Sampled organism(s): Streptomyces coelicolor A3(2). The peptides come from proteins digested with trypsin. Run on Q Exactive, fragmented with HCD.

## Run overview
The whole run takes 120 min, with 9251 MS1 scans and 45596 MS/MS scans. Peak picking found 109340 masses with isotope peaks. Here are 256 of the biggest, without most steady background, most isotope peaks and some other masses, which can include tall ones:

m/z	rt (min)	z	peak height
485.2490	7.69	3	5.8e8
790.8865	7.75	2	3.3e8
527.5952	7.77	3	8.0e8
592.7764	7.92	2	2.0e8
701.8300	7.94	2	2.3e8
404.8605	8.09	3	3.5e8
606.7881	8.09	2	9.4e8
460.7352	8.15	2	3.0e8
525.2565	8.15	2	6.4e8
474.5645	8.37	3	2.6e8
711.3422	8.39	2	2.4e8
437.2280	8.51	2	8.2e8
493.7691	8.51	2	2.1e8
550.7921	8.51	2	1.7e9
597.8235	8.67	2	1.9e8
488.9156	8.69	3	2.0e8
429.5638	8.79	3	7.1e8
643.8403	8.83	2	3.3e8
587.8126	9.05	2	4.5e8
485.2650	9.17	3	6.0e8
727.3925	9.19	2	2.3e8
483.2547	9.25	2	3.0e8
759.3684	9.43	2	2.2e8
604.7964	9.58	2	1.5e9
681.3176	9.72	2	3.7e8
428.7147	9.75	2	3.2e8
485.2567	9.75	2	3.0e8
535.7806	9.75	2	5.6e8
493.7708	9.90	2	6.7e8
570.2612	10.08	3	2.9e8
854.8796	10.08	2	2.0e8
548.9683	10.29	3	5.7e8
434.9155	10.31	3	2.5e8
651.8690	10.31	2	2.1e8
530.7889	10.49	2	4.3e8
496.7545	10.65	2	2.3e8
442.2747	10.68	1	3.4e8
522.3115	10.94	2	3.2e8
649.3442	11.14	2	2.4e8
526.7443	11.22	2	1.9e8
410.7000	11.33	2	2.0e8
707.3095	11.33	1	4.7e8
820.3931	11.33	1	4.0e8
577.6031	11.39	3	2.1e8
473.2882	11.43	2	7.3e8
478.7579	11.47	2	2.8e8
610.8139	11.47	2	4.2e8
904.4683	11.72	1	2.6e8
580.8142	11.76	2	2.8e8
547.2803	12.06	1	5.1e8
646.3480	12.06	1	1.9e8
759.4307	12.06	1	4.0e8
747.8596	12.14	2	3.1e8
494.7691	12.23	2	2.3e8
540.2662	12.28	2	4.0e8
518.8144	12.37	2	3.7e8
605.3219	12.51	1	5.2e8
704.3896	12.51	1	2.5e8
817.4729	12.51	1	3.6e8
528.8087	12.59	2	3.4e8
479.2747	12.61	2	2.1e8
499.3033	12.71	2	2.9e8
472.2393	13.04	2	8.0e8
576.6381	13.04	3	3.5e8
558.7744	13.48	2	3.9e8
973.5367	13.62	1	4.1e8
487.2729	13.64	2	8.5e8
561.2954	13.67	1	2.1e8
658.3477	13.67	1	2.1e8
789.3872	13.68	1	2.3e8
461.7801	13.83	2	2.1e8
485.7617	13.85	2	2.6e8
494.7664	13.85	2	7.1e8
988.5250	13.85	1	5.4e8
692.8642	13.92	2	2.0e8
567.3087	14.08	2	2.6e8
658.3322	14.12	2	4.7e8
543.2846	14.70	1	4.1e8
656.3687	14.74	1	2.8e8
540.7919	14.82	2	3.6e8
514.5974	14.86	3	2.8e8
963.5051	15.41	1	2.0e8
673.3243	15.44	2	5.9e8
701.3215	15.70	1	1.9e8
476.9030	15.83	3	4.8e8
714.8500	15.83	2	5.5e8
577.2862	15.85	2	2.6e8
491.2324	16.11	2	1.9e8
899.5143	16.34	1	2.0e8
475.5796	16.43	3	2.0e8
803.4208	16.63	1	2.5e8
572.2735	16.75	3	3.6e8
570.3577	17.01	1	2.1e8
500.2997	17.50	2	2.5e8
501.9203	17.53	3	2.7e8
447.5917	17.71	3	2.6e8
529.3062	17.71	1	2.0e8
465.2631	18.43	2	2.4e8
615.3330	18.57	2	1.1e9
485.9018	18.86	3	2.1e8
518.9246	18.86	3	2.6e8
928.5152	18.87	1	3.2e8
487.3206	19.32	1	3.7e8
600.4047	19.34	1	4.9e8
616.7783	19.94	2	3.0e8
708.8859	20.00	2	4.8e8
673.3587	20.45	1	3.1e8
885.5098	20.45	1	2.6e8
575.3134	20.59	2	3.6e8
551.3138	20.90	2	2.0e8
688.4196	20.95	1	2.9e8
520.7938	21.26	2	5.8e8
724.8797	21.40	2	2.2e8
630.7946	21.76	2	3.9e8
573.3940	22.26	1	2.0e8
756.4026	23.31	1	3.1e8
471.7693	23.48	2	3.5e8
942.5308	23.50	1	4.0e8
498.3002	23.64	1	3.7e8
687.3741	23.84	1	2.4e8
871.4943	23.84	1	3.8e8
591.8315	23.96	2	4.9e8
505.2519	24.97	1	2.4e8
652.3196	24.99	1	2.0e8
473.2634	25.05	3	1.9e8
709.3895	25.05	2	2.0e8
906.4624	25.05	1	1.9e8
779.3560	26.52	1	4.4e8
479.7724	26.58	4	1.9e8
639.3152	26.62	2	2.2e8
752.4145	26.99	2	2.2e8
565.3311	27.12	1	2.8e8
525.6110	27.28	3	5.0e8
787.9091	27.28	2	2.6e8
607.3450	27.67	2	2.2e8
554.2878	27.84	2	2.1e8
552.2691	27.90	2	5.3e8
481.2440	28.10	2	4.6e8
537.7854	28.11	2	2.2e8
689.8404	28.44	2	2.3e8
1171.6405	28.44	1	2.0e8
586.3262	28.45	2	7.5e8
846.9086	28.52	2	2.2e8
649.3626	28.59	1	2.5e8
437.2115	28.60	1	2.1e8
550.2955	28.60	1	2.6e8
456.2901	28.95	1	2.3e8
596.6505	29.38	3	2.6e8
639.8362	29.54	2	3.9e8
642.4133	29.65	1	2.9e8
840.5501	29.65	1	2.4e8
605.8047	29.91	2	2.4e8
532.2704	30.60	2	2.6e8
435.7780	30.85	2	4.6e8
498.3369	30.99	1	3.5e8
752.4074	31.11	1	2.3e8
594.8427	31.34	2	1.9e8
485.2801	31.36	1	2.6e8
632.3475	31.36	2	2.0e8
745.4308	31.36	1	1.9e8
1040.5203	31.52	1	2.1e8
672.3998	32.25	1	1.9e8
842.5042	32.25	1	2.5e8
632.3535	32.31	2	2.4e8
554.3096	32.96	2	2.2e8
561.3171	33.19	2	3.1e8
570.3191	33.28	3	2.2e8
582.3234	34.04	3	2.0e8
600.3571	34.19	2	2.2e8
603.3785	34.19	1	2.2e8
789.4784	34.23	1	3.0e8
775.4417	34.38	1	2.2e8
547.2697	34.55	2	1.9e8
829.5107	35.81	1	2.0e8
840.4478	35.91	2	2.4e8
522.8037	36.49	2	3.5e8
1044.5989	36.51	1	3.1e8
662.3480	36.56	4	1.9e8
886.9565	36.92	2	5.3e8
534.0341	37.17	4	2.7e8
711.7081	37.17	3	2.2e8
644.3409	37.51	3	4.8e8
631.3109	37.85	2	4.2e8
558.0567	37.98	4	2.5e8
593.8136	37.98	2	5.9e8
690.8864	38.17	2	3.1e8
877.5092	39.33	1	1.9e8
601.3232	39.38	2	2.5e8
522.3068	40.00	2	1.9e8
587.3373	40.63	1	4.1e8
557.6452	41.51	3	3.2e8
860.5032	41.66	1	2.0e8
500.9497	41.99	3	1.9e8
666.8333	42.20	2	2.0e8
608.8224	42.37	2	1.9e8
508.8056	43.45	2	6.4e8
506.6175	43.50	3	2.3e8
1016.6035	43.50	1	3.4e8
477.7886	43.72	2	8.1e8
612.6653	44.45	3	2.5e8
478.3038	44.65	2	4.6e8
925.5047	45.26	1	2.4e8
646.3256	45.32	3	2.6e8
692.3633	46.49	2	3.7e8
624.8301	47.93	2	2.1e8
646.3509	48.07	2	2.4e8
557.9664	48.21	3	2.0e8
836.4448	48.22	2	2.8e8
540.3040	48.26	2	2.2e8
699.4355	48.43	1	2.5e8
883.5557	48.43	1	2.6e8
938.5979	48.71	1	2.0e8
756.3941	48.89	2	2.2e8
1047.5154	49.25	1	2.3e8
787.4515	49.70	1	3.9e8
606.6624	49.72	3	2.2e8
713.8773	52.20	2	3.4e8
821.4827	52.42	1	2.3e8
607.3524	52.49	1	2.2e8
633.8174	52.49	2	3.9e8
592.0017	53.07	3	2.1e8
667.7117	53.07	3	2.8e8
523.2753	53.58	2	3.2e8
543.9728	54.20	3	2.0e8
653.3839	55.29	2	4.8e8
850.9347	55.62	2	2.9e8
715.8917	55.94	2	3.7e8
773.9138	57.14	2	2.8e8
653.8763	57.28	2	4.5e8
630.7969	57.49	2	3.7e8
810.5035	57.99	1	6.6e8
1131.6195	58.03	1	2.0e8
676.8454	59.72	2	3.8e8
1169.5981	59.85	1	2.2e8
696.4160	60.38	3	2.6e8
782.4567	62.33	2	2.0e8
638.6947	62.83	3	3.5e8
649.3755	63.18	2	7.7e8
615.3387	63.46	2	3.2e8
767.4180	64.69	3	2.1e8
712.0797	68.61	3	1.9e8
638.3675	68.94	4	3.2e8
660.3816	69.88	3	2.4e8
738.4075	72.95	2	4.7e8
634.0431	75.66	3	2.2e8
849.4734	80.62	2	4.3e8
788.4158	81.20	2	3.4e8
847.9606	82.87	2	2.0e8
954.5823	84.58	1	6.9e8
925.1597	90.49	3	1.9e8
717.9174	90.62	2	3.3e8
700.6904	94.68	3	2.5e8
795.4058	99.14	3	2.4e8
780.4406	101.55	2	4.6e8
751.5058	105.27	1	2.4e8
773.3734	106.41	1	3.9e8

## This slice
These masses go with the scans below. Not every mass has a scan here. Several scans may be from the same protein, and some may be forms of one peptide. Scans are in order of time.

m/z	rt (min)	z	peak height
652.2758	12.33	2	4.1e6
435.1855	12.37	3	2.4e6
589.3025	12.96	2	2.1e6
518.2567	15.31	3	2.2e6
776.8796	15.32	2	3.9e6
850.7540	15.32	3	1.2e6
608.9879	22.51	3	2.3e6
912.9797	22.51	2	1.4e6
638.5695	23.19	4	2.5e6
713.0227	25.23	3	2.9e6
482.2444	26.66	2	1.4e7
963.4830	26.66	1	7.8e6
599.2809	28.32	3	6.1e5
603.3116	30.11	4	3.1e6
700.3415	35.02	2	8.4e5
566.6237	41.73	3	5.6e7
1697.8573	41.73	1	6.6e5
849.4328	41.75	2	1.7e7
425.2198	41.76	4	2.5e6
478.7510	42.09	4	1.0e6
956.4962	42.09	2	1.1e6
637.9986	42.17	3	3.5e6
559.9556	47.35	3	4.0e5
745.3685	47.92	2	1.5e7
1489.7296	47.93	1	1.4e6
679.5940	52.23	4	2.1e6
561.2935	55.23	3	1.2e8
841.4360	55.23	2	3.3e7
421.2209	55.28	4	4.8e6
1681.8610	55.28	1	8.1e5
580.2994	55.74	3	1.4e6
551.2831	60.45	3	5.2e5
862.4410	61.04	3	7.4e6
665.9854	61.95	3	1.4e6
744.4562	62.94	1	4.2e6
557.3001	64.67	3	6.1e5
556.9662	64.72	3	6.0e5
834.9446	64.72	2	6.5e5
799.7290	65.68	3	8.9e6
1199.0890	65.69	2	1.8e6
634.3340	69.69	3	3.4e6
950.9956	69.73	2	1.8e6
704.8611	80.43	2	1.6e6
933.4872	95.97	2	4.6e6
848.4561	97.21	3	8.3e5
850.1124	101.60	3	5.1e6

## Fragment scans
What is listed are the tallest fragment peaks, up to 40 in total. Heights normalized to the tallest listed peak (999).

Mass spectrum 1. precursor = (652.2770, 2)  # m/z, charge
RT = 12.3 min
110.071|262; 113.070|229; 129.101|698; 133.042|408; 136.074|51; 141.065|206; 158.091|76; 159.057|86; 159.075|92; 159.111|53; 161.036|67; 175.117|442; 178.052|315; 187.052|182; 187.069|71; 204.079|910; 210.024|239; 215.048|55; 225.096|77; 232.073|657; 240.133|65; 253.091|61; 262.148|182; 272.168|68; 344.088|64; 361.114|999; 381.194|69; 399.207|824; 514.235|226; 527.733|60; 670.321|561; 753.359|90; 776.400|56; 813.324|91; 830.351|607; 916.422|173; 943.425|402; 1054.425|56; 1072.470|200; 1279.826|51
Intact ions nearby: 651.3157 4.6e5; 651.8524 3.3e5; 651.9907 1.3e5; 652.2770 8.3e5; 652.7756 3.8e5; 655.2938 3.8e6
Peak identities: 175.117 y1 +R; 262.148 y2 +S; 399.207 y3 +H; 514.235 y4 +D; 670.321 y6 +GV; 830.351 y7 +C[+57.0215]; 943.425 y8 +L; 1072.470 y9 +E; 232.073 b2 +C[+57.0215]A; 361.114 b3 +E; 158.091 y1-NH3; 381.194 y3-H2O; 813.324 y7-NH3; 527.733 y9-H2O 2+; 133.042 a1; 204.079 a2; 225.096 internal HS; 253.091 internal DH; 110.071 imm H
What it could be:
  C[+57.0215]AELC[+57.0215]GVDHSR 0.99
From: Probable cytochrome c oxidase subunit 2 (ctaC, Q9X814)

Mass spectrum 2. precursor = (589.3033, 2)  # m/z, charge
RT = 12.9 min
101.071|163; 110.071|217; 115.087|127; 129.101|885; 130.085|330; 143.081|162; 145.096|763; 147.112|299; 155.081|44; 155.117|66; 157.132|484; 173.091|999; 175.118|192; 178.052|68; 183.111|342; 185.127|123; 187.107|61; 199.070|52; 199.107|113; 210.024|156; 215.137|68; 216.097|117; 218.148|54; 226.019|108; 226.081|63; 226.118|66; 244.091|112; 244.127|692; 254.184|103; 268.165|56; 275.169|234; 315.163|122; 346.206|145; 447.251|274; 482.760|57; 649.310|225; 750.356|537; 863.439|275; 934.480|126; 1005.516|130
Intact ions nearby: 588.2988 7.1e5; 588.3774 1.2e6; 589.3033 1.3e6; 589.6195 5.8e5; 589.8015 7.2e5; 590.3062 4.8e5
Peak identities: 147.112 y1 +K; 218.148 y2 +A; 275.169 y3 +G; 346.206 y4 +A; 447.251 y5 +T; 649.310 y7 +SD; 750.356 y8 +T; 863.439 y9 +L; 934.480 y10 +A; 1005.516 y11 +A; 173.091 b2 +TA; 244.127 b3 +A; 315.163 b4 +A; 129.101 y1-H2O; 130.085 y1-NH3; 155.081 b2-H2O; 226.118 b3-H2O; 145.096 a2; 115.087 internal AA-CO; 143.081 internal AA; 157.132 internal AL-CO; 185.127 internal AL; 215.137 internal LT
What it could be:
  TAAALTSDTAGAK 0.99
From: Cytochrome biogenesis related protein (SCO4475, Q9F2R4)

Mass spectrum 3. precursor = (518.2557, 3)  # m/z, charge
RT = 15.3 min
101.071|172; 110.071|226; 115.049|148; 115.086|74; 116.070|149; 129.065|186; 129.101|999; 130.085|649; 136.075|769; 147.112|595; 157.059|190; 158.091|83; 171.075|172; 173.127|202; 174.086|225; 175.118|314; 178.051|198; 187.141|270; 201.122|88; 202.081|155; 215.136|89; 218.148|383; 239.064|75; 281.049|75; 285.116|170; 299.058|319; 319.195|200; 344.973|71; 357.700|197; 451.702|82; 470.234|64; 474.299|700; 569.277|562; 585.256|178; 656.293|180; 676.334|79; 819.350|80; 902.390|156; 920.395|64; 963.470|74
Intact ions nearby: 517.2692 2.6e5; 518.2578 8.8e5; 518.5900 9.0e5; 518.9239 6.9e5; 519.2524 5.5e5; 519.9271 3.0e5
Peak identities: 147.112 y1 +K; 218.148 y2 +A; 319.195 y3 +T; 569.277 y10 2+; 202.081 b2 +NS; 129.101 y1-H2O; 130.085 y1-NH3; 201.122 y2-NH3; 285.116 b3-H2O; 174.086 a2; 187.141 internal TL-CO; 215.136 internal TL; 470.234 internal PTRD; 585.256 internal PTRDD; 656.293 internal PTRDDA; 136.075 imm Y
What it could be:
  NSTLPTRDDAYTAK 0.90
From: Maltose-binding protein (malE, Q7AKP1)

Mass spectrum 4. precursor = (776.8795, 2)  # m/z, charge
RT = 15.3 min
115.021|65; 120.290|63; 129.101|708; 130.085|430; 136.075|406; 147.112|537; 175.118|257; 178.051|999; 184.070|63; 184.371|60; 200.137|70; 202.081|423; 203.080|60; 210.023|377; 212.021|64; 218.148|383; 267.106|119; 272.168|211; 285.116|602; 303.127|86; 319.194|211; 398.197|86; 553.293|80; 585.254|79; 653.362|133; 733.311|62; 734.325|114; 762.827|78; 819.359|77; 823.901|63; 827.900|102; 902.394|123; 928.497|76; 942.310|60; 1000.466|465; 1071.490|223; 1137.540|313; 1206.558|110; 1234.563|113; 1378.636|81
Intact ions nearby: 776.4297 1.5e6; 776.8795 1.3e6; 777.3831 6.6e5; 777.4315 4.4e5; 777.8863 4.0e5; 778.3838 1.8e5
Same neutral mass as scan 3, at another charge and at about the same time. Shared peaks include scan 3's b2, y1, y2 and y3.
Peak identities: 147.112 y1 +K; 218.148 y2 +A; 319.194 y3 +T; 553.293 y5 +AY; 1137.540 y10; 202.081 b2 +NS; 303.127 b3 +T; 1000.466 b9; 1071.490 b10 +A; 1234.563 b11 +Y; 129.101 y1-H2O; 130.085 y1-NH3; 200.137 y2-H2O; 184.070 b2-H2O; 285.116 b3-H2O; 398.197 b4-H2O; 1206.558 a11; 585.254 internal PTRDD; 136.075 imm Y
What it could be:
  NSTLPTRDDAYTAK 0.99
From: Maltose-binding protein (malE, Q7AKP1)

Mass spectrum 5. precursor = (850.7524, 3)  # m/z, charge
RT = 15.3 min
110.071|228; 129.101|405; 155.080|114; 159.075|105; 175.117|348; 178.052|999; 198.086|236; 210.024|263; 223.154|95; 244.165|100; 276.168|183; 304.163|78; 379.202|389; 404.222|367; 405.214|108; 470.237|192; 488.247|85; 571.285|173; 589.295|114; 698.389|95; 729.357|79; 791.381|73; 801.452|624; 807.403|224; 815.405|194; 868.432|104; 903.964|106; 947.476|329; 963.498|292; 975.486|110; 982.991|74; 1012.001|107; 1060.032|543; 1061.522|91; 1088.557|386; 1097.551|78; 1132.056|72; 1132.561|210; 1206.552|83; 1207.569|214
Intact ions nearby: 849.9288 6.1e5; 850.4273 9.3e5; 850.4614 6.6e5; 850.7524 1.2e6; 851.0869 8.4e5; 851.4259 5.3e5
Peak identities: 175.117 y1 +R; 815.405 y10; 1097.551 y14; 868.432 y21 2+; 903.964 y22 2+ +A; 947.476 y23 2+ +S; 982.991 y24 2+ +A; 1060.032 y26 2+ +PG; 1088.557 y27 2+ +G; 1132.056 y28 2+ +S; 198.086 b3-H2O; 1207.569 b15-H2O; 1132.561 y28 2+ M+1
What it could be:
  AGSASGPGASAGTRPGAVGPGAGAANAAGGAR at M+1 0.90
From: non-specific serine/threonine protein kinase (pkaH, Q9L0I2)

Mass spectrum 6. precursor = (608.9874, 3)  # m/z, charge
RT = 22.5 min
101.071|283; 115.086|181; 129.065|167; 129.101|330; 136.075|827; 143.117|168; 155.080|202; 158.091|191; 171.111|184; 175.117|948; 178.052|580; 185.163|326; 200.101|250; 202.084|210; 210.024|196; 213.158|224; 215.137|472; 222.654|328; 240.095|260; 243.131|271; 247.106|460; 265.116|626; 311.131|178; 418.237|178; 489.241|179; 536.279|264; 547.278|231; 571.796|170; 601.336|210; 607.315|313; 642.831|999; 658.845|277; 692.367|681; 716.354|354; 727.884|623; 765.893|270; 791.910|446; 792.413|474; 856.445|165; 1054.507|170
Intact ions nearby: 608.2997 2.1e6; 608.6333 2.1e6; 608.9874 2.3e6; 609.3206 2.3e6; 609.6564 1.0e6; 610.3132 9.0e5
Peak identities: 175.117 y1 +R; 418.237 y4 +ATA; 547.278 y5 +E; 536.279 y10 2+; 571.796 y11 2+ +A; 607.315 y12 2+ +A; 642.831 y13 2+ +A; 692.367 y14 2+ +V; 727.884 y15 2+ +A; 791.910 y16 2+ +Q; 856.445 y17 2+ +E; 243.131 b2 +IE; 158.091 y1-NH3; 1054.507 y10-NH3; 215.137 a2; 129.065 internal AG; 143.117 internal AV-CO; 155.080 internal GP; 171.111 internal AV; 200.101 internal QA; 101.071 imm Q; 792.413 y16 2+ M+1
What it could be:
  IEQAVAAAGPVRDEATAR 0.99
From: Regulatory protein (SCO3857, Q9XA07)

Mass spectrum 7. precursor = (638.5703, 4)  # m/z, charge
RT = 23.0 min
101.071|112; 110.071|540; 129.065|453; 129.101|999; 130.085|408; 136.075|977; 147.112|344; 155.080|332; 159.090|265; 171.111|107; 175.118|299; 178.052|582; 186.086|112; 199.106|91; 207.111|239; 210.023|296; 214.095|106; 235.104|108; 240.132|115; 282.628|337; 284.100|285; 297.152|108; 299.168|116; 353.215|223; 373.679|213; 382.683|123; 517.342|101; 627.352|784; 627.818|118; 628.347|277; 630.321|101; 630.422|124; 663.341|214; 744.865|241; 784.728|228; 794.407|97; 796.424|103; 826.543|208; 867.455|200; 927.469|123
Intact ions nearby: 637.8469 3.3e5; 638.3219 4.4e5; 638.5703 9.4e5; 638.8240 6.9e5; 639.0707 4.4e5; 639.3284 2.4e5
Peak identities: 147.112 y1 +K; 796.424 y7; 867.455 y8 +A; 627.818 y12 2+; 663.341 y13 2+ +A; 744.865 y14 2+ +Y; 794.407 y15 2+ +V; 129.065 b2 +AG; 297.152 b4 +AP; 129.101 y1-H2O; 130.085 y1-NH3; 101.071 a2; 110.071 imm H; 136.075 imm Y
What it could be:
  AGAPTGGHNLSVYAGSDKAHQEAALK at M+1 0.90
From: Maltose-binding protein (malE, Q7AKP1)

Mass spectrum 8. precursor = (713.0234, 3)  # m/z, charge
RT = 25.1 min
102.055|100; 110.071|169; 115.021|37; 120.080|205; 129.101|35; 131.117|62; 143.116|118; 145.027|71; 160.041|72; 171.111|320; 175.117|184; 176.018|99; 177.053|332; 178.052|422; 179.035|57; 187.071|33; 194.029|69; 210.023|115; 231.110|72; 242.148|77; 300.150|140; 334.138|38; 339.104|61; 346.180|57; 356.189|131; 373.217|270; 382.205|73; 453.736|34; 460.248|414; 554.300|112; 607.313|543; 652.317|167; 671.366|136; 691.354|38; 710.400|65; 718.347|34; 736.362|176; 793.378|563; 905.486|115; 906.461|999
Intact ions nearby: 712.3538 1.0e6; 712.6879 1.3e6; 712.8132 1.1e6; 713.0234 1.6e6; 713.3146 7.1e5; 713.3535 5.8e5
Peak identities: 175.117 y1 +R; 373.217 y3 +PT; 460.248 y4 +S; 607.313 y5 +F; 736.362 y6 +E; 793.378 y7 +G; 906.461 y8 +L; 453.736 y8 2+; 356.189 y3-NH3; 718.347 y6-H2O; 143.116 internal LG-CO; 171.111 internal LG; 187.071 internal GE; 300.150 internal LGE; 334.138 internal SM[+15.9949]V; 102.055 imm E; 110.071 imm H; 120.080 imm F
What it could be:
  VFVTESM[+15.9949]VGHKLGEFSPTR 0.90
From: Small ribosomal subunit protein uS19 (rpsS, Q9L0D6)

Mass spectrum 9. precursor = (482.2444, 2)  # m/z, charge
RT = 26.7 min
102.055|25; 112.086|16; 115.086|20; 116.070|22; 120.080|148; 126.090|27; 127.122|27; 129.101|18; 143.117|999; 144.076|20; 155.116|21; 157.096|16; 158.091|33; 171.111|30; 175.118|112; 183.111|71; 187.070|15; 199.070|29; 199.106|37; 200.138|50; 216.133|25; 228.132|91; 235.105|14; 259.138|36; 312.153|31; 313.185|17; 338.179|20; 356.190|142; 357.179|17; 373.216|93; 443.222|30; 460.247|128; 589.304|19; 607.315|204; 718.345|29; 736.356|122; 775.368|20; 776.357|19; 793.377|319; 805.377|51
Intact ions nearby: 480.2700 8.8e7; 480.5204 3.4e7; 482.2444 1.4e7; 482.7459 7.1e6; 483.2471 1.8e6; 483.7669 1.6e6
Compared with scan 8, this peptide measures about 1173.57 Da lighter. Shared peaks include that scan's y1, y3, y4, y5, y6 and y7.
Peak identities: 175.118 y1 +R; 373.216 y3 +PT; 460.247 y4 +S; 607.315 y5 +F; 736.356 y6 +E; 793.377 y7 +G; 171.111 b1 +[+57.0215]-L; 228.132 b2 +G; 158.091 y1-NH3; 259.138 y2-NH3; 356.190 y3-NH3; 443.222 y4-NH3; 589.304 y5-H2O; 718.345 y6-H2O; 775.368 y7-H2O; 776.357 y7-NH3; 143.117 a1; 200.138 a2; 187.070 internal GE; 199.106 internal PT; 235.105 internal FS; 102.055 imm E; 112.086 imm R-NH3; 120.080 imm F
What it could be:
  [+57.0215]-LGEFSPTR 0.85
From: Small ribosomal subunit protein uS19 (rpsS, Q9L0D6)

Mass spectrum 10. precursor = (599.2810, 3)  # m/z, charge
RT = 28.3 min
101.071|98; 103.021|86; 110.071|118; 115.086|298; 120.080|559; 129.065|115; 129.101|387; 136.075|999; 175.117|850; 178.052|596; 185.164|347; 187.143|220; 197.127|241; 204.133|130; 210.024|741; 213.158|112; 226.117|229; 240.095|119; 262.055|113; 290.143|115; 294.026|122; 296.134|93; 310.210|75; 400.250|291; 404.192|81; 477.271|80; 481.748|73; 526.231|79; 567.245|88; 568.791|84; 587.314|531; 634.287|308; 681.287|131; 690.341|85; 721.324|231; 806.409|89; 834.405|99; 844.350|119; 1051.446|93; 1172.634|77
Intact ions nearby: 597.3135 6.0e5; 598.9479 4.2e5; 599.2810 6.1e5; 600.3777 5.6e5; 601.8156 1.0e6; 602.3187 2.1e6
Peak identities: no assignments
What it could be: none found

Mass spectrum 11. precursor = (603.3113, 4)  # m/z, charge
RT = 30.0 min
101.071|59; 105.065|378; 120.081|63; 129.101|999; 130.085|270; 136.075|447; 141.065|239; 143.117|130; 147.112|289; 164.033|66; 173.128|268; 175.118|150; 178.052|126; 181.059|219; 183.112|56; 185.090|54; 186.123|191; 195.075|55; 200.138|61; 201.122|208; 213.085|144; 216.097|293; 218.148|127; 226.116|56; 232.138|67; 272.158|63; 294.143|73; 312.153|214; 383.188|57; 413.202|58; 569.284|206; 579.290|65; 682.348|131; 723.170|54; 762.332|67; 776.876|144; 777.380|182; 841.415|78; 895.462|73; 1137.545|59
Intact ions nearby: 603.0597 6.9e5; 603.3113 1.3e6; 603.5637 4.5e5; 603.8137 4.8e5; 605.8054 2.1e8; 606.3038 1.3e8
Peak identities: 147.112 y1 +K; 218.148 y2 +A; 1137.545 y10; 776.876 y14 2+; 216.097 b2 +SQ; 129.101 y1-H2O; 130.085 y1-NH3; 200.138 y2-H2O; 201.122 y2-NH3; 272.158 internal TVA; 101.071 imm Q; 136.075 imm Y; 777.380 y14 2+ M+1
What it could be:
  SQETVALKNSTLPTRDDAYTAK at M+1 0.60
From: Maltose-binding protein (malE, Q7AKP1), if the peptide is right

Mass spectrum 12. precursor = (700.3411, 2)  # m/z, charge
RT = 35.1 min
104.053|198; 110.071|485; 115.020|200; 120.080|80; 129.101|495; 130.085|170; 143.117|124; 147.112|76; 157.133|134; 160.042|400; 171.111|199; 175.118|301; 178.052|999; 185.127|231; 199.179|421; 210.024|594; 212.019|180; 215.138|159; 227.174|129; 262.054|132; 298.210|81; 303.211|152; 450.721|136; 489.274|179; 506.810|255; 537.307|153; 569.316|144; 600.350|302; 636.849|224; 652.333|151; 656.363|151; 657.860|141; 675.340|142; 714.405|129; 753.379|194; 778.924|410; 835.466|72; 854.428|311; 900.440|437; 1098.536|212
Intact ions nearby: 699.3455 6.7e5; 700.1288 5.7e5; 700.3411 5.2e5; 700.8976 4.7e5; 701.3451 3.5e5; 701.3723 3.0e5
Peak identities: 175.118 y1 +R; 900.440 y8; 450.721 y8 2+; 1098.536 y10 +PT; 171.111 b2 +LG; 143.117 a2; 104.053 imm M
What it could be:
  LGMPTPTTEEAPR 0.90
From: Probable cytochrome c oxidase subunit 2 (ctaC, Q9X814)

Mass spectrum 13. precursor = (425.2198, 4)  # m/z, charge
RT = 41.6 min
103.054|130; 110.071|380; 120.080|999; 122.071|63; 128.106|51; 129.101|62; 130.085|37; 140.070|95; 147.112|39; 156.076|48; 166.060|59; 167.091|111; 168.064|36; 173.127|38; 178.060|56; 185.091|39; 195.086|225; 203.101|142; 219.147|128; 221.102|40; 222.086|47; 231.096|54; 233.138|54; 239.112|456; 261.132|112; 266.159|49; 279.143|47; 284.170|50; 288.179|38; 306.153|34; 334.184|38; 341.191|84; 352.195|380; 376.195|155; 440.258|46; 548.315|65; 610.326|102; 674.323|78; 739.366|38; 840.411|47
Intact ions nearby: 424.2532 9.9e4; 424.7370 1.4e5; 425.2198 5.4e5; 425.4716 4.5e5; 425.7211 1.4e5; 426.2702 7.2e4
Peak identities: 147.112 y1 +K; 284.170 y2 +H; 341.191 y3 +G; 440.258 y4 +V; 674.323 y6 +SM[+15.9949]; 239.112 b2 +TH; 352.195 b3 +I; 548.315 b5 +PV; 129.101 y1-H2O; 130.085 y1-NH3; 266.159 y2-H2O; 610.326 y6-CH4SO; 739.366 y7-CH4SO; 840.411 y8-CH4SO; 221.102 b2-H2O; 334.184 b3-H2O; 167.091 internal GH-CO; 195.086 internal GH; 203.101 internal TE-CO; 231.096 internal TE; 110.071 imm H; 120.080 imm F
What it could be:
  THIPVFVTESM[+15.9949]VGHK 0.99
From: Small ribosomal subunit protein uS19 (rpsS, Q9L0D6)

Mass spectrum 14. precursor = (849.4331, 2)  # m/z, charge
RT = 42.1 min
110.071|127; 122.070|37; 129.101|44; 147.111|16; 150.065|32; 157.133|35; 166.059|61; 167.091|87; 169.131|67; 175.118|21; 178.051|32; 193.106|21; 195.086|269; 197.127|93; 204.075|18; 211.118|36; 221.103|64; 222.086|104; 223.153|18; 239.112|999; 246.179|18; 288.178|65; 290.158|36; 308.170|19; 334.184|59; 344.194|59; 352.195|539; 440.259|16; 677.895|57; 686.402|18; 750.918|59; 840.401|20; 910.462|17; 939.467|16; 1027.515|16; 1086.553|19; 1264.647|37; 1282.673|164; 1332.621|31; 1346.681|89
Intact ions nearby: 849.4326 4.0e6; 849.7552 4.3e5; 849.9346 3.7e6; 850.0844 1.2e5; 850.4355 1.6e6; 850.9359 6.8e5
The same neutral mass as scan 13, at another charge and at about the same time. Recurring here: scan 13's b2, b3, y1 and y4.
Peak identities: 147.111 y1 +K; 440.259 y4 +VGH; 239.112 b2 +TH; 352.195 b3 +I; 129.101 y1-H2O; 1086.553 y10-CH4SO; 1282.673 y12-CH4SO; 221.103 b2-H2O; 334.184 b3-H2O; 211.118 a2; 167.091 internal GH-CO; 169.131 internal PV-CO; 195.086 internal GH; 197.127 internal PV; 344.194 internal PVF; 110.071 imm H
What it could be:
  THIPVFVTESM[+15.9949]VGHK 0.90
From: Small ribosomal subunit protein uS19 (rpsS, Q9L0D6)

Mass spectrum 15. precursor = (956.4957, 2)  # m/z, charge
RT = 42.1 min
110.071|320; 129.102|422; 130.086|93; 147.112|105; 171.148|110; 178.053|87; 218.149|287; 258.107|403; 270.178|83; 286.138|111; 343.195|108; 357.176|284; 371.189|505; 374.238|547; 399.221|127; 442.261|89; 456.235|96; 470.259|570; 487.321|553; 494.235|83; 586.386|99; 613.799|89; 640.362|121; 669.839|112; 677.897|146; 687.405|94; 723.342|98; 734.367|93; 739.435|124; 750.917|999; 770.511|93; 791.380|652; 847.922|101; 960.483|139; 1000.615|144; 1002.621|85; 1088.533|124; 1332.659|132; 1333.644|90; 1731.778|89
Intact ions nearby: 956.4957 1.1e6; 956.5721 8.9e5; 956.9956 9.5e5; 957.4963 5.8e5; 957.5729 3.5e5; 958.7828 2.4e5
Peak identities: 147.112 y1 +K; 218.149 y2 +A; 687.405 y6; 960.483 b8; 1088.533 b9 +Q; 669.839 b11 2+ +HL; 791.380 b13 2+ +QD; 847.922 b14 2+ +L; 129.102 y1-H2O; 130.086 y1-NH3; 171.148 a2; 357.176 internal LQD; 470.259 internal LQDL; 494.235 internal HLQD; 110.071 imm H
What it could be:
  VVSPERYEQHLQDLAK 0.90
From: Probable cytochrome c oxidase subunit 2 (ctaC, Q9X814)

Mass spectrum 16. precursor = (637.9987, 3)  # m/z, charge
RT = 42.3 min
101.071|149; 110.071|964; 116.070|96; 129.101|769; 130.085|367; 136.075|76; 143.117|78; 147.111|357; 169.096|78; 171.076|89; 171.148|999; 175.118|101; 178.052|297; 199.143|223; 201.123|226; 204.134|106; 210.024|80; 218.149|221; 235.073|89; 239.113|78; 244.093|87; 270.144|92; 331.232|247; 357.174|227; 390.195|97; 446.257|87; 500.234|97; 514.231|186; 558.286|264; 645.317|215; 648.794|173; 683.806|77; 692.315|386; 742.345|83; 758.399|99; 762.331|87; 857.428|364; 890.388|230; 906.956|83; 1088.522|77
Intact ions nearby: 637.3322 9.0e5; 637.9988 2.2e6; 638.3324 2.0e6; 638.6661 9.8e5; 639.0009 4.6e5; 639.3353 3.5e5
The same neutral mass as scan 15, in a different charge state and at about the same time. Shared peaks include that scan's b9, y1 and y2.
Peak identities: 147.111 y1 +K; 218.149 y2 +A; 331.232 y3 +L; 446.257 y4 +D; 857.428 y14 2+; 906.956 y15 2+ +V; 199.143 b2 +VV; 1088.522 b9; 129.101 y1-H2O; 130.085 y1-NH3; 201.123 y2-NH3; 171.148 a2; 244.093 internal QD; 357.174 internal LQD; 101.071 imm Q; 110.071 imm H; 136.075 imm Y
What it could be:
  VVSPERYEQHLQDLAK 0.90
From: Probable cytochrome c oxidase subunit 2 (ctaC, Q9X814)

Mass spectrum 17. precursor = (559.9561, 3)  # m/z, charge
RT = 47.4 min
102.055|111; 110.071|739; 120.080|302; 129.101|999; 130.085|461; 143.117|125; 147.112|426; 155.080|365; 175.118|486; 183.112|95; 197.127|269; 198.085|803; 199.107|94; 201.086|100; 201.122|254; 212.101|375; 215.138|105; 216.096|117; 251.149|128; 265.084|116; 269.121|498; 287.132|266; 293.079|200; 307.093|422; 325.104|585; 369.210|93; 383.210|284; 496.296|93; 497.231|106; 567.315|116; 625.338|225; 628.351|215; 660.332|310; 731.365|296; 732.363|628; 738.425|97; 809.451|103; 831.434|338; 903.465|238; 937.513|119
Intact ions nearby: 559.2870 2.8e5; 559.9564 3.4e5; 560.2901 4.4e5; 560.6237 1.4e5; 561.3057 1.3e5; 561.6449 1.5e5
Peak identities: 175.118 y1 +R; 383.210 y3 +HA; 496.296 y4 +I; 625.338 y5 +E; 738.425 y6 +L; 809.451 y7 +A; 937.513 y8 +Q; 497.231 b5-H2O; 102.055 imm E; 110.071 imm H
What it could be:
  QLSADPEQALEIHAR 0.95
From: Membrane protein (SCO2027, Q9S2Y8)

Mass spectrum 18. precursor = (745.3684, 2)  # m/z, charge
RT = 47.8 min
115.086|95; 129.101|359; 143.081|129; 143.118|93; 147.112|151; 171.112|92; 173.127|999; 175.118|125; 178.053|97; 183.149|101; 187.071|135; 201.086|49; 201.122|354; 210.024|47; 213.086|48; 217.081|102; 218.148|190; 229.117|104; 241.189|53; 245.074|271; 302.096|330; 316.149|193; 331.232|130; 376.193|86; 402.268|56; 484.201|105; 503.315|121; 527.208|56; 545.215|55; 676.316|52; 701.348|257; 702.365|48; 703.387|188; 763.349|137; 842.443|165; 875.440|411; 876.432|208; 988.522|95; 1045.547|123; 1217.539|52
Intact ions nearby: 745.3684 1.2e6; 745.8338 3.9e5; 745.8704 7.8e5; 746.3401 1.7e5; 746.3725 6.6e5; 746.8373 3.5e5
Peak identities: 147.112 y1 +K; 218.148 y2 +A; 331.232 y3 +I; 402.268 y4 +A; 503.315 y5 +T; 703.387 y7 +AE; 875.440 y9 +GD; 988.522 y10 +L; 1045.547 y11 +G; 201.122 b2 +SL; 316.149 b3 +D; 129.101 y1-H2O; 484.201 b5-H2O; 173.127 a2; 143.118 internal GL-CO; 171.112 internal GL; 187.071 internal EG; 201.086 internal AE; 217.081 internal DE-CO; 229.117 internal LD; 245.074 internal DE; 302.096 internal DEG
What it could be:
  SLDEGLGDAETAIAK 0.99
From: Maltose-binding protein (malE, Q7AKP1)

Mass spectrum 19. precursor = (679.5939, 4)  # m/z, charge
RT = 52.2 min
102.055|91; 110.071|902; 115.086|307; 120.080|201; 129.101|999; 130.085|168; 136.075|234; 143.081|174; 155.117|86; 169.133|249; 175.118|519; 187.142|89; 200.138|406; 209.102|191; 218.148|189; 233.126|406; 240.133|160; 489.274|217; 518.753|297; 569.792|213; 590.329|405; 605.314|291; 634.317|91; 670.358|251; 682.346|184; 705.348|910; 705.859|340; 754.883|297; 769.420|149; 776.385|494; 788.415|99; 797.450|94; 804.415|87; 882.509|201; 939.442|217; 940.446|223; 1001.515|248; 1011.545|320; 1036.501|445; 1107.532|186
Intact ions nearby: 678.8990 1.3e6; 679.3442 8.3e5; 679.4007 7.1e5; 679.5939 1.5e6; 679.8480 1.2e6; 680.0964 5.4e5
Peak identities: 175.118 y1 +R; 489.274 y4 +AKD; 590.329 y5 +T; 705.348 y6 +D; 776.385 y7 +A; 939.442 y8 +Y; 1036.501 y9 +P; 518.753 y9 2+; 1107.532 y10 +A; 143.081 b2 +AA; 1001.515 b11; 569.792 b12 2+ +H; 605.314 b13 2+ +A; 754.883 b16 2+ +AEV; 804.415 b17 2+ +V; 115.086 a2; 200.138 internal AK; 209.102 internal HA; 102.055 imm E; 110.071 imm H; 136.075 imm Y; 940.446 y8 M+1
What it could be:
  AATGSAKDSVLHAAEVVAPYADTAKDR at M+1 0.99
From: Regulatory protein (SCO3857, Q9XA07)

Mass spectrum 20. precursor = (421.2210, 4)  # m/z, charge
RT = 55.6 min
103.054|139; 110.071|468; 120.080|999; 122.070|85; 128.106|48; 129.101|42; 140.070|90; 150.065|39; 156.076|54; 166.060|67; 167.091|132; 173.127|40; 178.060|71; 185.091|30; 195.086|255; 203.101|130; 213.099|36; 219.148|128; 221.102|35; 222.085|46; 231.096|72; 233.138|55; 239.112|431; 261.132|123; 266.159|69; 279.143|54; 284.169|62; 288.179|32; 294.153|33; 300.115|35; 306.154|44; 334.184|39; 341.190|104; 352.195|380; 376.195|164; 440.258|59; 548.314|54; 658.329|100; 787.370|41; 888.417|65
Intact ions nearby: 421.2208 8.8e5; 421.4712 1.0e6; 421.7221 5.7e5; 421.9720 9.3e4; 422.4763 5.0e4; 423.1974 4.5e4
Relative to scan 13, this peptide measures about 16.00 Da lighter. Shared peaks include that scan's b2, b3, b5, y2, y3 and y4. Moved by the same mass: scan 13's y6 to 658.329.
Peak identities: 284.169 y2 +HK; 341.190 y3 +G; 440.258 y4 +V; 658.329 y6 +SM; 787.370 y7 +E; 888.417 y8 +T; 239.112 b2 +TH; 352.195 b3 +I; 548.314 b5 +PV; 129.101 y1-H2O; 266.159 y2-H2O; 221.102 b2-H2O; 334.184 b3-H2O; 167.091 internal GH-CO; 195.086 internal GH; 203.101 internal TE-CO; 231.096 internal TE; 294.153 internal VGH; 110.071 imm H; 120.080 imm F
What it could be:
  THIPVFVTESMVGHK 0.99
From: Small ribosomal subunit protein uS19 (rpsS, Q9L0D6)

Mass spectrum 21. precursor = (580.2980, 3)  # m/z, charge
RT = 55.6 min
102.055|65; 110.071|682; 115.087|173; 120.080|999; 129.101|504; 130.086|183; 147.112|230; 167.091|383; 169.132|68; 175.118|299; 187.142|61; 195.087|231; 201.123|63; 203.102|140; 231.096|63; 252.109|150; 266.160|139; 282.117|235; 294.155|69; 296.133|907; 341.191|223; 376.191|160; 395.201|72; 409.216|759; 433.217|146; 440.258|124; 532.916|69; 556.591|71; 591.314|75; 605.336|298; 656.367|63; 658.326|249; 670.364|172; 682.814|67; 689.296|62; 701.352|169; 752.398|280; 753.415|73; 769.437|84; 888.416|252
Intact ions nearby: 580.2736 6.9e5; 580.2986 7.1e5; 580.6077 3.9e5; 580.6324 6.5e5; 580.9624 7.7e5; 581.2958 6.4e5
Compared with scan 20, the neutral mass is about 57.02 Da heavier. The peaks in common include that scan's y3, y4, y6 and y8. Moved by the same mass: that scan's b2 to 296.133, b3 to 409.216, b5 to 605.336.
Peak identities: 147.112 y1 +K; 341.191 y3 +GH; 440.258 y4 +V; 658.326 y6 +SM; 888.416 y8 +TE; 296.133 b2 +TH[+57.0215]; 409.216 b3 +I; 605.336 b5 +PV; 752.398 b6 +F; 129.101 y1-H2O; 130.086 y1-NH3; 266.160 y2-H2O; 167.091 internal GH-CO; 195.087 internal GH; 201.123 internal VT; 203.102 internal TE-CO; 231.096 internal TE; 294.155 internal VGH; 102.055 imm E; 110.071 imm H; 120.080 imm F
What it could be:
  TH[+57.0215]IPVFVTESMVGHK 0.60
  [+57.0215]-THIPVFVTESMVGHK 0.10
From: Small ribosomal subunit protein uS19 (rpsS, Q9L0D6), if the peptide is right

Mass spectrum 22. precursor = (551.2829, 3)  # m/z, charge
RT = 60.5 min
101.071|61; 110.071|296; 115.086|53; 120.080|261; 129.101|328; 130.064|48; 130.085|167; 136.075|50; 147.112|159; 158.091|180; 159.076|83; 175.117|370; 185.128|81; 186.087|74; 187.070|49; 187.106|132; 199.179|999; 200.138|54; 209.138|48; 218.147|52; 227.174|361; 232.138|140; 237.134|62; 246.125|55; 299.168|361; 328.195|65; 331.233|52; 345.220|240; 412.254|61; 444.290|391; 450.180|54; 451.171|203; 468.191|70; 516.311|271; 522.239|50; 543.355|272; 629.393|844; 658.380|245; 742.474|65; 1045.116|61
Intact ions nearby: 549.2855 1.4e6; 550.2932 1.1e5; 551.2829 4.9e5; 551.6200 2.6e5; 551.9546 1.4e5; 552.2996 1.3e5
Peak identities: no assignments
What it could be: no peptide assigned

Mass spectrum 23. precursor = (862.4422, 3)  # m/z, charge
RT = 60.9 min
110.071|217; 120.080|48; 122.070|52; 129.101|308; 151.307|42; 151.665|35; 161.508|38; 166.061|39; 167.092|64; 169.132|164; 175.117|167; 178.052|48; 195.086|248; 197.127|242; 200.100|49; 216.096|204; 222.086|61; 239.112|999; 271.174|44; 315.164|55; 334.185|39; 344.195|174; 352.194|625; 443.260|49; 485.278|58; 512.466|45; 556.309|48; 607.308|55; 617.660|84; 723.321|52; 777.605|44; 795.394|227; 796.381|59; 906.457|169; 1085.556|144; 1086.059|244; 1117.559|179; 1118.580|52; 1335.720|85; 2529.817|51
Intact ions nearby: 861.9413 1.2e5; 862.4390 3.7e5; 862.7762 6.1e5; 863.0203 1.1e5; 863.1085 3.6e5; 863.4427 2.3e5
Relative to scan 8, this peptide measures about 448.26 Da heavier. Shared peaks include that scan's y1, y5 and y8.
Peak identities: 175.117 y1 +R; 607.308 y5; 906.457 y8 +LGE; 1117.559 y20 2+; 239.112 b2 +TH; 352.194 b3 +I; 1085.556 y20-CH4SO 2+; 334.185 b3-H2O; 167.092 internal GH-CO; 169.132 internal PV-CO; 195.086 internal GH; 197.127 internal PV; 344.195 internal PVF; 443.260 internal PVFV; 110.071 imm H; 120.080 imm F; 1086.059 y20-CH4SO 2+ M+1
What it could be:
  THIPVFVTESM[+15.9949]VGHKLGEFSPTR 0.60
From: Small ribosomal subunit protein uS19 (rpsS, Q9L0D6), if the peptide is right

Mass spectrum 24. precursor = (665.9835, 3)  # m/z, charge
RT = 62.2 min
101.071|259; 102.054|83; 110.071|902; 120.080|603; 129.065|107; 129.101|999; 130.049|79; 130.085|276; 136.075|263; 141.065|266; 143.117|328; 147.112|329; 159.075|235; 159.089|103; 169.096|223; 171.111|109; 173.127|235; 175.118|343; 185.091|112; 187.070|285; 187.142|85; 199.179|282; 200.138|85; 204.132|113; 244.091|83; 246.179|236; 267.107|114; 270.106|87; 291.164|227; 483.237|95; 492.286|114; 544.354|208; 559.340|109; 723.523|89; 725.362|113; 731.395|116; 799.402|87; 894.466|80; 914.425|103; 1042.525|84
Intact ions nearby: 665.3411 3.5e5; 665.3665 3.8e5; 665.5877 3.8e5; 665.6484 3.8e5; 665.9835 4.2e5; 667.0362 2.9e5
Peak identities: 147.112 y1 +K; 204.132 y2 +G; 291.164 y3 +S; 187.070 b2 +AD; 129.101 y1-H2O; 130.085 y1-NH3; 270.106 b3-H2O; 159.075 a2; 101.071 imm Q; 102.054 imm E; 110.071 imm H; 120.080 imm F; 136.075 imm Y
What it could be:
  ADTTADAYAHIQEAFVSGK at M+1 0.60
From: Maltose-binding protein (malE, Q7AKP1), if the peptide is right

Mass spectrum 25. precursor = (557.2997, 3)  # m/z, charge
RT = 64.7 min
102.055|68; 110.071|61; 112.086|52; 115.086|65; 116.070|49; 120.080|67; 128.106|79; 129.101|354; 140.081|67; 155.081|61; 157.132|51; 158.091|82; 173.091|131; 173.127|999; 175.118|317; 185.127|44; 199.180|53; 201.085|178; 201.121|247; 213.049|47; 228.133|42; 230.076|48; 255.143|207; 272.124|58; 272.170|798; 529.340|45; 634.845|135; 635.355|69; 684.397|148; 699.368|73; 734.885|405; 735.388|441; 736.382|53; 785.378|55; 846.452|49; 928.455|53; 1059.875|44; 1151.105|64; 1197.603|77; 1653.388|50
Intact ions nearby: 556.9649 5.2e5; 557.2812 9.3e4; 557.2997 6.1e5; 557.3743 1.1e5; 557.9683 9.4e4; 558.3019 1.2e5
Peak identities: 175.118 y1 +R; 272.170 y2 +P; 684.397 y6; 928.455 y8 +ED; 734.885 y13 2+; 201.121 b2 +SL; 634.845 b12 2+; 699.368 b13 2+ +E; 158.091 y1-NH3; 255.143 y2-NH3; 173.127 a2; 157.132 internal LA-CO; 173.091 internal AE-CO; 185.127 internal LA; 201.085 internal AE; 272.124 internal AEA; 102.055 imm E; 112.086 imm R-NH3; 735.388 y13 2+ M+1
What it could be:
  SLAEAIREDGLLEPR at M+1 0.90
From: non-specific serine/threonine protein kinase (pkaH, Q9L0I2)

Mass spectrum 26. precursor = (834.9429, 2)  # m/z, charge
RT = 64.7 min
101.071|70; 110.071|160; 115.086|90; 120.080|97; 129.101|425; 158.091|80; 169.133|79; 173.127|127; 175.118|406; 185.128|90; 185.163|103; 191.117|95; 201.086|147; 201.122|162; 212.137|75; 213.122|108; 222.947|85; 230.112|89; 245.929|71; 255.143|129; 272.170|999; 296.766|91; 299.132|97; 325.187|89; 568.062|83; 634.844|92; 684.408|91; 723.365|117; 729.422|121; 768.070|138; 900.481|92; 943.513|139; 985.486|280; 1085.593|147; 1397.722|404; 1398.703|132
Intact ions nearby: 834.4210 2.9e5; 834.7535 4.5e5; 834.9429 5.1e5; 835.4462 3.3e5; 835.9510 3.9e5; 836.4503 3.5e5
Peak identities: 175.118 y1 +R; 272.170 y2 +P; 684.408 y6; 201.122 b2 +SL; 985.486 b9; 634.844 b12 2+ +GLL; 1397.722 b13 +E; 158.091 y1-NH3; 255.143 y2-NH3; 173.127 a2; 185.128 internal LA; 201.086 internal AE
What it could be:
  SLAEAIREDGLLEPR 0.90
From: non-specific serine/threonine protein kinase (pkaH, Q9L0I2)

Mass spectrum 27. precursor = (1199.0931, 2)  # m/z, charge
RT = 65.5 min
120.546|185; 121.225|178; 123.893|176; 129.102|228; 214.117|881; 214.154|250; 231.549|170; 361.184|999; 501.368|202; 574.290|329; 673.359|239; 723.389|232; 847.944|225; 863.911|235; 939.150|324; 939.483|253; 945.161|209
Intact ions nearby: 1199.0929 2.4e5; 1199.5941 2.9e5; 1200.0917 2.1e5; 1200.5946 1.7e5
Peak identities: 214.117 b2 +VN; 361.184 b3 +F; 574.290 b5 +VN; 673.359 b6 +V; 129.102 y1-H2O
What it could be:
  VNFVNVPFDQAQNKFDTAAGSK 0.60
From: Maltose-binding protein (malE, Q7AKP1), if the peptide is right

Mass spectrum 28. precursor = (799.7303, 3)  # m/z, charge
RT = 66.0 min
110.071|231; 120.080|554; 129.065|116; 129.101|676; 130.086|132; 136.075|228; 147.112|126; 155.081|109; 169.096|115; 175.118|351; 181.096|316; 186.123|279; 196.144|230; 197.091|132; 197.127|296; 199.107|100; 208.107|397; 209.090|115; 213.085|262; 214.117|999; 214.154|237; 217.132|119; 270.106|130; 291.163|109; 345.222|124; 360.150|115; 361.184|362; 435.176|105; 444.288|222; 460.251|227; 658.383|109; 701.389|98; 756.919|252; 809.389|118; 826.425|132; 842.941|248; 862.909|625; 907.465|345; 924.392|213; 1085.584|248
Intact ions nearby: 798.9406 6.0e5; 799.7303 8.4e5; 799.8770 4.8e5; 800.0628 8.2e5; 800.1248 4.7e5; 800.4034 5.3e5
Peak identities: 147.112 y1 +K; 291.163 y3 +GS; 862.909 y16 2+; 214.117 b2 +VN; 361.184 b3 +F; 460.251 b4 +V; 129.101 y1-H2O; 130.086 y1-NH3; 197.091 b2-NH3; 186.123 a2; 360.150 internal PFD; 120.080 imm F
What it could be:
  VNFVNVPFDQAQNKFDTAAGSK 0.90
From: Maltose-binding protein (malE, Q7AKP1)

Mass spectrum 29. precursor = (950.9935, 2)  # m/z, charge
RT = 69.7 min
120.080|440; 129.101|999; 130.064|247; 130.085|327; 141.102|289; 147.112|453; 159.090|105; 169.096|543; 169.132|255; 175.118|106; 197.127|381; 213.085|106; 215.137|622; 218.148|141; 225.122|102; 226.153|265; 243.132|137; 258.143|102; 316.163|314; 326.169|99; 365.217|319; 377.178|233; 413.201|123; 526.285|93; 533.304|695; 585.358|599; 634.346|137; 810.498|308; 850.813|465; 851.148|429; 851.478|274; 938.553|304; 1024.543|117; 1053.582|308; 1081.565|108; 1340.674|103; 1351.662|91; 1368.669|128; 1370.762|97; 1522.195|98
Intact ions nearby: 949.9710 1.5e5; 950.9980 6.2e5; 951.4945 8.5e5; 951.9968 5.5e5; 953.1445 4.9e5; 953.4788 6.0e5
Peak identities: 147.112 y1 +K; 218.148 y2 +A; 365.217 y3 +F; 533.304 y5 +PA; 634.346 y6 +T; 1024.543 b10; 1081.565 b11 +G; 1368.669 b13 +WT; 129.101 y1-H2O; 130.085 y1-NH3; 1351.662 b13-NH3; 316.163 internal PAF; 120.080 imm F; 159.090 imm W
What it could be:
  GAPDVLRSEVGWTPAFAK 0.90
From: Maltose-binding protein (malE, Q7AKP1)

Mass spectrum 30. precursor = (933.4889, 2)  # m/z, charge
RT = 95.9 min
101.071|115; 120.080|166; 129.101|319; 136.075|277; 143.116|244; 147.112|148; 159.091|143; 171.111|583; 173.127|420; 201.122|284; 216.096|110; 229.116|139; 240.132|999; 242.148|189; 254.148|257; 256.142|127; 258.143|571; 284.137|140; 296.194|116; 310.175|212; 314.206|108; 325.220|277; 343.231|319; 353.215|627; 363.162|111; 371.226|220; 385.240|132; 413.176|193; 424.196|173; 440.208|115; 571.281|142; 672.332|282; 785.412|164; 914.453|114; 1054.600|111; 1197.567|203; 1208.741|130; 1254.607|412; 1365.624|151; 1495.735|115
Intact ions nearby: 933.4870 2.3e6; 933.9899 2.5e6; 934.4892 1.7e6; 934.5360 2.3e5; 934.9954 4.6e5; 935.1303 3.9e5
Peak identities: 147.112 y1 +K; 310.175 y2 +Y; 571.281 y4 +NF; 672.332 y5 +T; 785.412 y6 +I; 914.453 y7 +E; 1254.607 y10 +GPW; 1495.735 y12 +IQ; 171.111 b2 +VA; 258.143 b3 +S; 371.226 b4 +I; 129.101 y1-H2O; 1365.624 y11-NH3; 240.132 b3-H2O; 353.215 b4-H2O; 143.116 a2; 343.231 a4; 173.127 internal SI-CO; 201.122 internal SI; 216.096 internal TN; 242.148 internal IQ; 256.142 internal PW-CO; 284.137 internal PW; 296.194 internal SII-H2O; 314.206 internal SII; 363.162 internal TNF; 385.240 internal ASII; 413.176 internal PWE; 101.071 imm Q; 120.080 imm F; 136.075 imm Y; 159.091 imm W
What it could be:
  VASIIQGPWEITNFYK 0.99
From: Maltose-binding protein (malE, Q7AKP1)

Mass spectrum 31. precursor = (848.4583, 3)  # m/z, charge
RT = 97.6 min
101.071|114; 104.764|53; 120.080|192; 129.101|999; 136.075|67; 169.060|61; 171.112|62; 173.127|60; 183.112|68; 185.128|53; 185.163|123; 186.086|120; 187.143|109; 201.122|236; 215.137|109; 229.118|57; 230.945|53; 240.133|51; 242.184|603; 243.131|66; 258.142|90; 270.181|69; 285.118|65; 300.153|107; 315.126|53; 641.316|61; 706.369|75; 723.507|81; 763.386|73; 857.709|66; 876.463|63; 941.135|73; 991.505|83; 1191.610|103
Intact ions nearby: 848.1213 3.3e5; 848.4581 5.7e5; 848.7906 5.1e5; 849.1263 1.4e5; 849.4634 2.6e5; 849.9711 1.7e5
Peak identities: no assignments
What it could be: no peptide assigned

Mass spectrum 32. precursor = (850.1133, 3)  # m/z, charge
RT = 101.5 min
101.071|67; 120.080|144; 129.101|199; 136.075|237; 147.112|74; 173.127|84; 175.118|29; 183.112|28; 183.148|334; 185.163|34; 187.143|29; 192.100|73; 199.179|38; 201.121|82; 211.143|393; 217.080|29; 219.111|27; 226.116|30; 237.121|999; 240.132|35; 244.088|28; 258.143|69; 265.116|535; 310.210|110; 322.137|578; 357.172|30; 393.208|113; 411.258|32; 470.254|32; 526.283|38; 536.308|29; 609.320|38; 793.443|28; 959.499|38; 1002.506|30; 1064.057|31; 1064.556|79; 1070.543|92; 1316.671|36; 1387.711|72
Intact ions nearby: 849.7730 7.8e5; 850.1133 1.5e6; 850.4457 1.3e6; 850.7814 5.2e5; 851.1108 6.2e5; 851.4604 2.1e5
Peak identities: 147.112 y1 +K; 536.308 y4 +LFE; 793.443 y6 +KE; 1070.543 y8 +YN; 1316.671 y10 +FV; 1387.711 y11 +A; 1064.057 y18 2+; 265.116 b2 +TY; 322.137 b3 +G; 129.101 y1-H2O; 258.143 y2-H2O; 237.121 a2; 173.127 internal VT-CO; 183.112 internal VT-H2O; 183.148 internal PL-CO; 201.121 internal VT; 211.143 internal PL; 217.080 internal TD; 219.111 internal AF; 310.210 internal VPL; 411.258 internal PLVT; 526.283 internal PLVTD; 120.080 imm F; 136.075 imm Y; 1064.556 y18 2+ M+1
What it could be:
  TYGVPLVTDTLAFVYNKELFEK at M+1 0.90
From: Maltose-binding protein (malE, Q7AKP1)

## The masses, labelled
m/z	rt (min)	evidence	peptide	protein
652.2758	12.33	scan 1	C[+57.0215]AELC[+57.0215]GVDHSR	ctaC
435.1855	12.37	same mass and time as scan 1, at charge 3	C[+57.0215]AELC[+57.0215]GVDHSR	ctaC
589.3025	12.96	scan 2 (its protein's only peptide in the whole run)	TAAALTSDTAGAK	Cytochrome biogenesis related protein (Q9F2R4) (rests on one peptide)
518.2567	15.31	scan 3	NSTLPTRDDAYTAK	malE
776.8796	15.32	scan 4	NSTLPTRDDAYTAK	malE
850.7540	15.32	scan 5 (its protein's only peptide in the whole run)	AGSASGPGASAGTRPGAVGPGAGAANAAGGAR at M+1	pkaH (rests on one peptide)
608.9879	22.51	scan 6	IEQAVAAAGPVRDEATAR	Regulatory protein (Q9XA07)
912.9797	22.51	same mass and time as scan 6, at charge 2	IEQAVAAAGPVRDEATAR	Regulatory protein (Q9XA07)
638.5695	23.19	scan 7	AGAPTGGHNLSVYAGSDKAHQEAALK at M+1	malE
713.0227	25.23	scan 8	VFVTESM[+15.9949]VGHKLGEFSPTR	rpsS
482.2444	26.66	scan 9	[+57.0215]-LGEFSPTR	rpsS
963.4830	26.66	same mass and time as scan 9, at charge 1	[+57.0215]-LGEFSPTR	rpsS
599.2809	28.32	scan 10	unknown	-
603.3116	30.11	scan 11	SQETVALKNSTLPTRDDAYTAK at M+1 (uncertain)	malE, if the peptide is right
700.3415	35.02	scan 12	LGMPTPTTEEAPR	ctaC
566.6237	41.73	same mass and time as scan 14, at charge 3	THIPVFVTESM[+15.9949]VGHK	rpsS
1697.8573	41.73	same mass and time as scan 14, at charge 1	THIPVFVTESM[+15.9949]VGHK	rpsS
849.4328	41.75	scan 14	THIPVFVTESM[+15.9949]VGHK	rpsS
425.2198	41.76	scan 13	THIPVFVTESM[+15.9949]VGHK	rpsS
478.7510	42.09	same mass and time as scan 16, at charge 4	VVSPERYEQHLQDLAK	ctaC
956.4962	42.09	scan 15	VVSPERYEQHLQDLAK	ctaC
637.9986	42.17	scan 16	VVSPERYEQHLQDLAK	ctaC
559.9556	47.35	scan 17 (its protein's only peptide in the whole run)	QLSADPEQALEIHAR	Membrane protein (Q9S2Y8) (rests on one peptide)
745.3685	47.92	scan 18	SLDEGLGDAETAIAK	malE
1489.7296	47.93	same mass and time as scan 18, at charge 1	SLDEGLGDAETAIAK	malE
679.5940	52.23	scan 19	AATGSAKDSVLHAAEVVAPYADTAKDR at M+1	Regulatory protein (Q9XA07)
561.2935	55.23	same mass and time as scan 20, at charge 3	THIPVFVTESMVGHK	rpsS
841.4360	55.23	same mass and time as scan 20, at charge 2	THIPVFVTESMVGHK	rpsS
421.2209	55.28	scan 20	THIPVFVTESMVGHK	rpsS
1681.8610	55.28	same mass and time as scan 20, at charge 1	THIPVFVTESMVGHK	rpsS
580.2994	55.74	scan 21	TH[+57.0215]IPVFVTESMVGHK (uncertain)	rpsS, if the peptide is right
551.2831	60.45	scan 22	unknown	-
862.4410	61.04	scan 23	THIPVFVTESM[+15.9949]VGHKLGEFSPTR (uncertain)	rpsS, if the peptide is right
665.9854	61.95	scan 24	ADTTADAYAHIQEAFVSGK at M+1 (uncertain)	malE, if the peptide is right
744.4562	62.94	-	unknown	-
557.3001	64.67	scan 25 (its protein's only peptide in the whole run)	SLAEAIREDGLLEPR at M+1	pkaH (rests on one peptide)
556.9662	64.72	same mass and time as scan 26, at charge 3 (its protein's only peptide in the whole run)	SLAEAIREDGLLEPR	pkaH (rests on one peptide)
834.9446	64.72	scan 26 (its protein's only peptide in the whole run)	SLAEAIREDGLLEPR	pkaH (rests on one peptide)
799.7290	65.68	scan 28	VNFVNVPFDQAQNKFDTAAGSK	malE
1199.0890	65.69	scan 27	VNFVNVPFDQAQNKFDTAAGSK (uncertain)	malE, if the peptide is right
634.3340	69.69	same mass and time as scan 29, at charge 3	GAPDVLRSEVGWTPAFAK	malE
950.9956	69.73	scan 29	GAPDVLRSEVGWTPAFAK	malE
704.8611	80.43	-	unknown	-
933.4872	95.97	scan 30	VASIIQGPWEITNFYK	malE
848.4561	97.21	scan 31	unknown	-
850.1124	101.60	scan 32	TYGVPLVTDTLAFVYNKELFEK at M+1	malE

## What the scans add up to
- Scans 1, 12, 15 and 16: 3 peptides of Probable cytochrome c oxidase subunit 2 (ctaC, Q9X814). These scans cover residues 42-54, 262-272 and 279-294 of its 319 residues.
- Scans 3, 4, 7, 18, 28, 29, 30 and 32: 7 peptides of Maltose-binding protein (malE, Q7AKP1). These scans cover residues 68-107, 140-161, 262-277, 300-325, 343-356 and 402-416 of its 423 residues. Scans 11, 24 and 27 may belong here too.
- Scans 5, 25 and 26: 2 peptides of non-specific serine/threonine protein kinase (pkaH, Q9L0I2). These scans cover residues 111-125 and 414-445 of its 717 residues.
- Scans 6 and 19: 2 peptides of Regulatory protein (SCO3857, Q9XA07). These scans cover residues 9-35 and 107-124 of its 232 residues.
- Scans 8, 9, 13, 14 and 20: 3 peptides of Small ribosomal subunit protein uS19 (rpsS, Q9L0D6). These scans cover residues 56-78 of its 93 residues. Scans 21 and 23 may belong here too.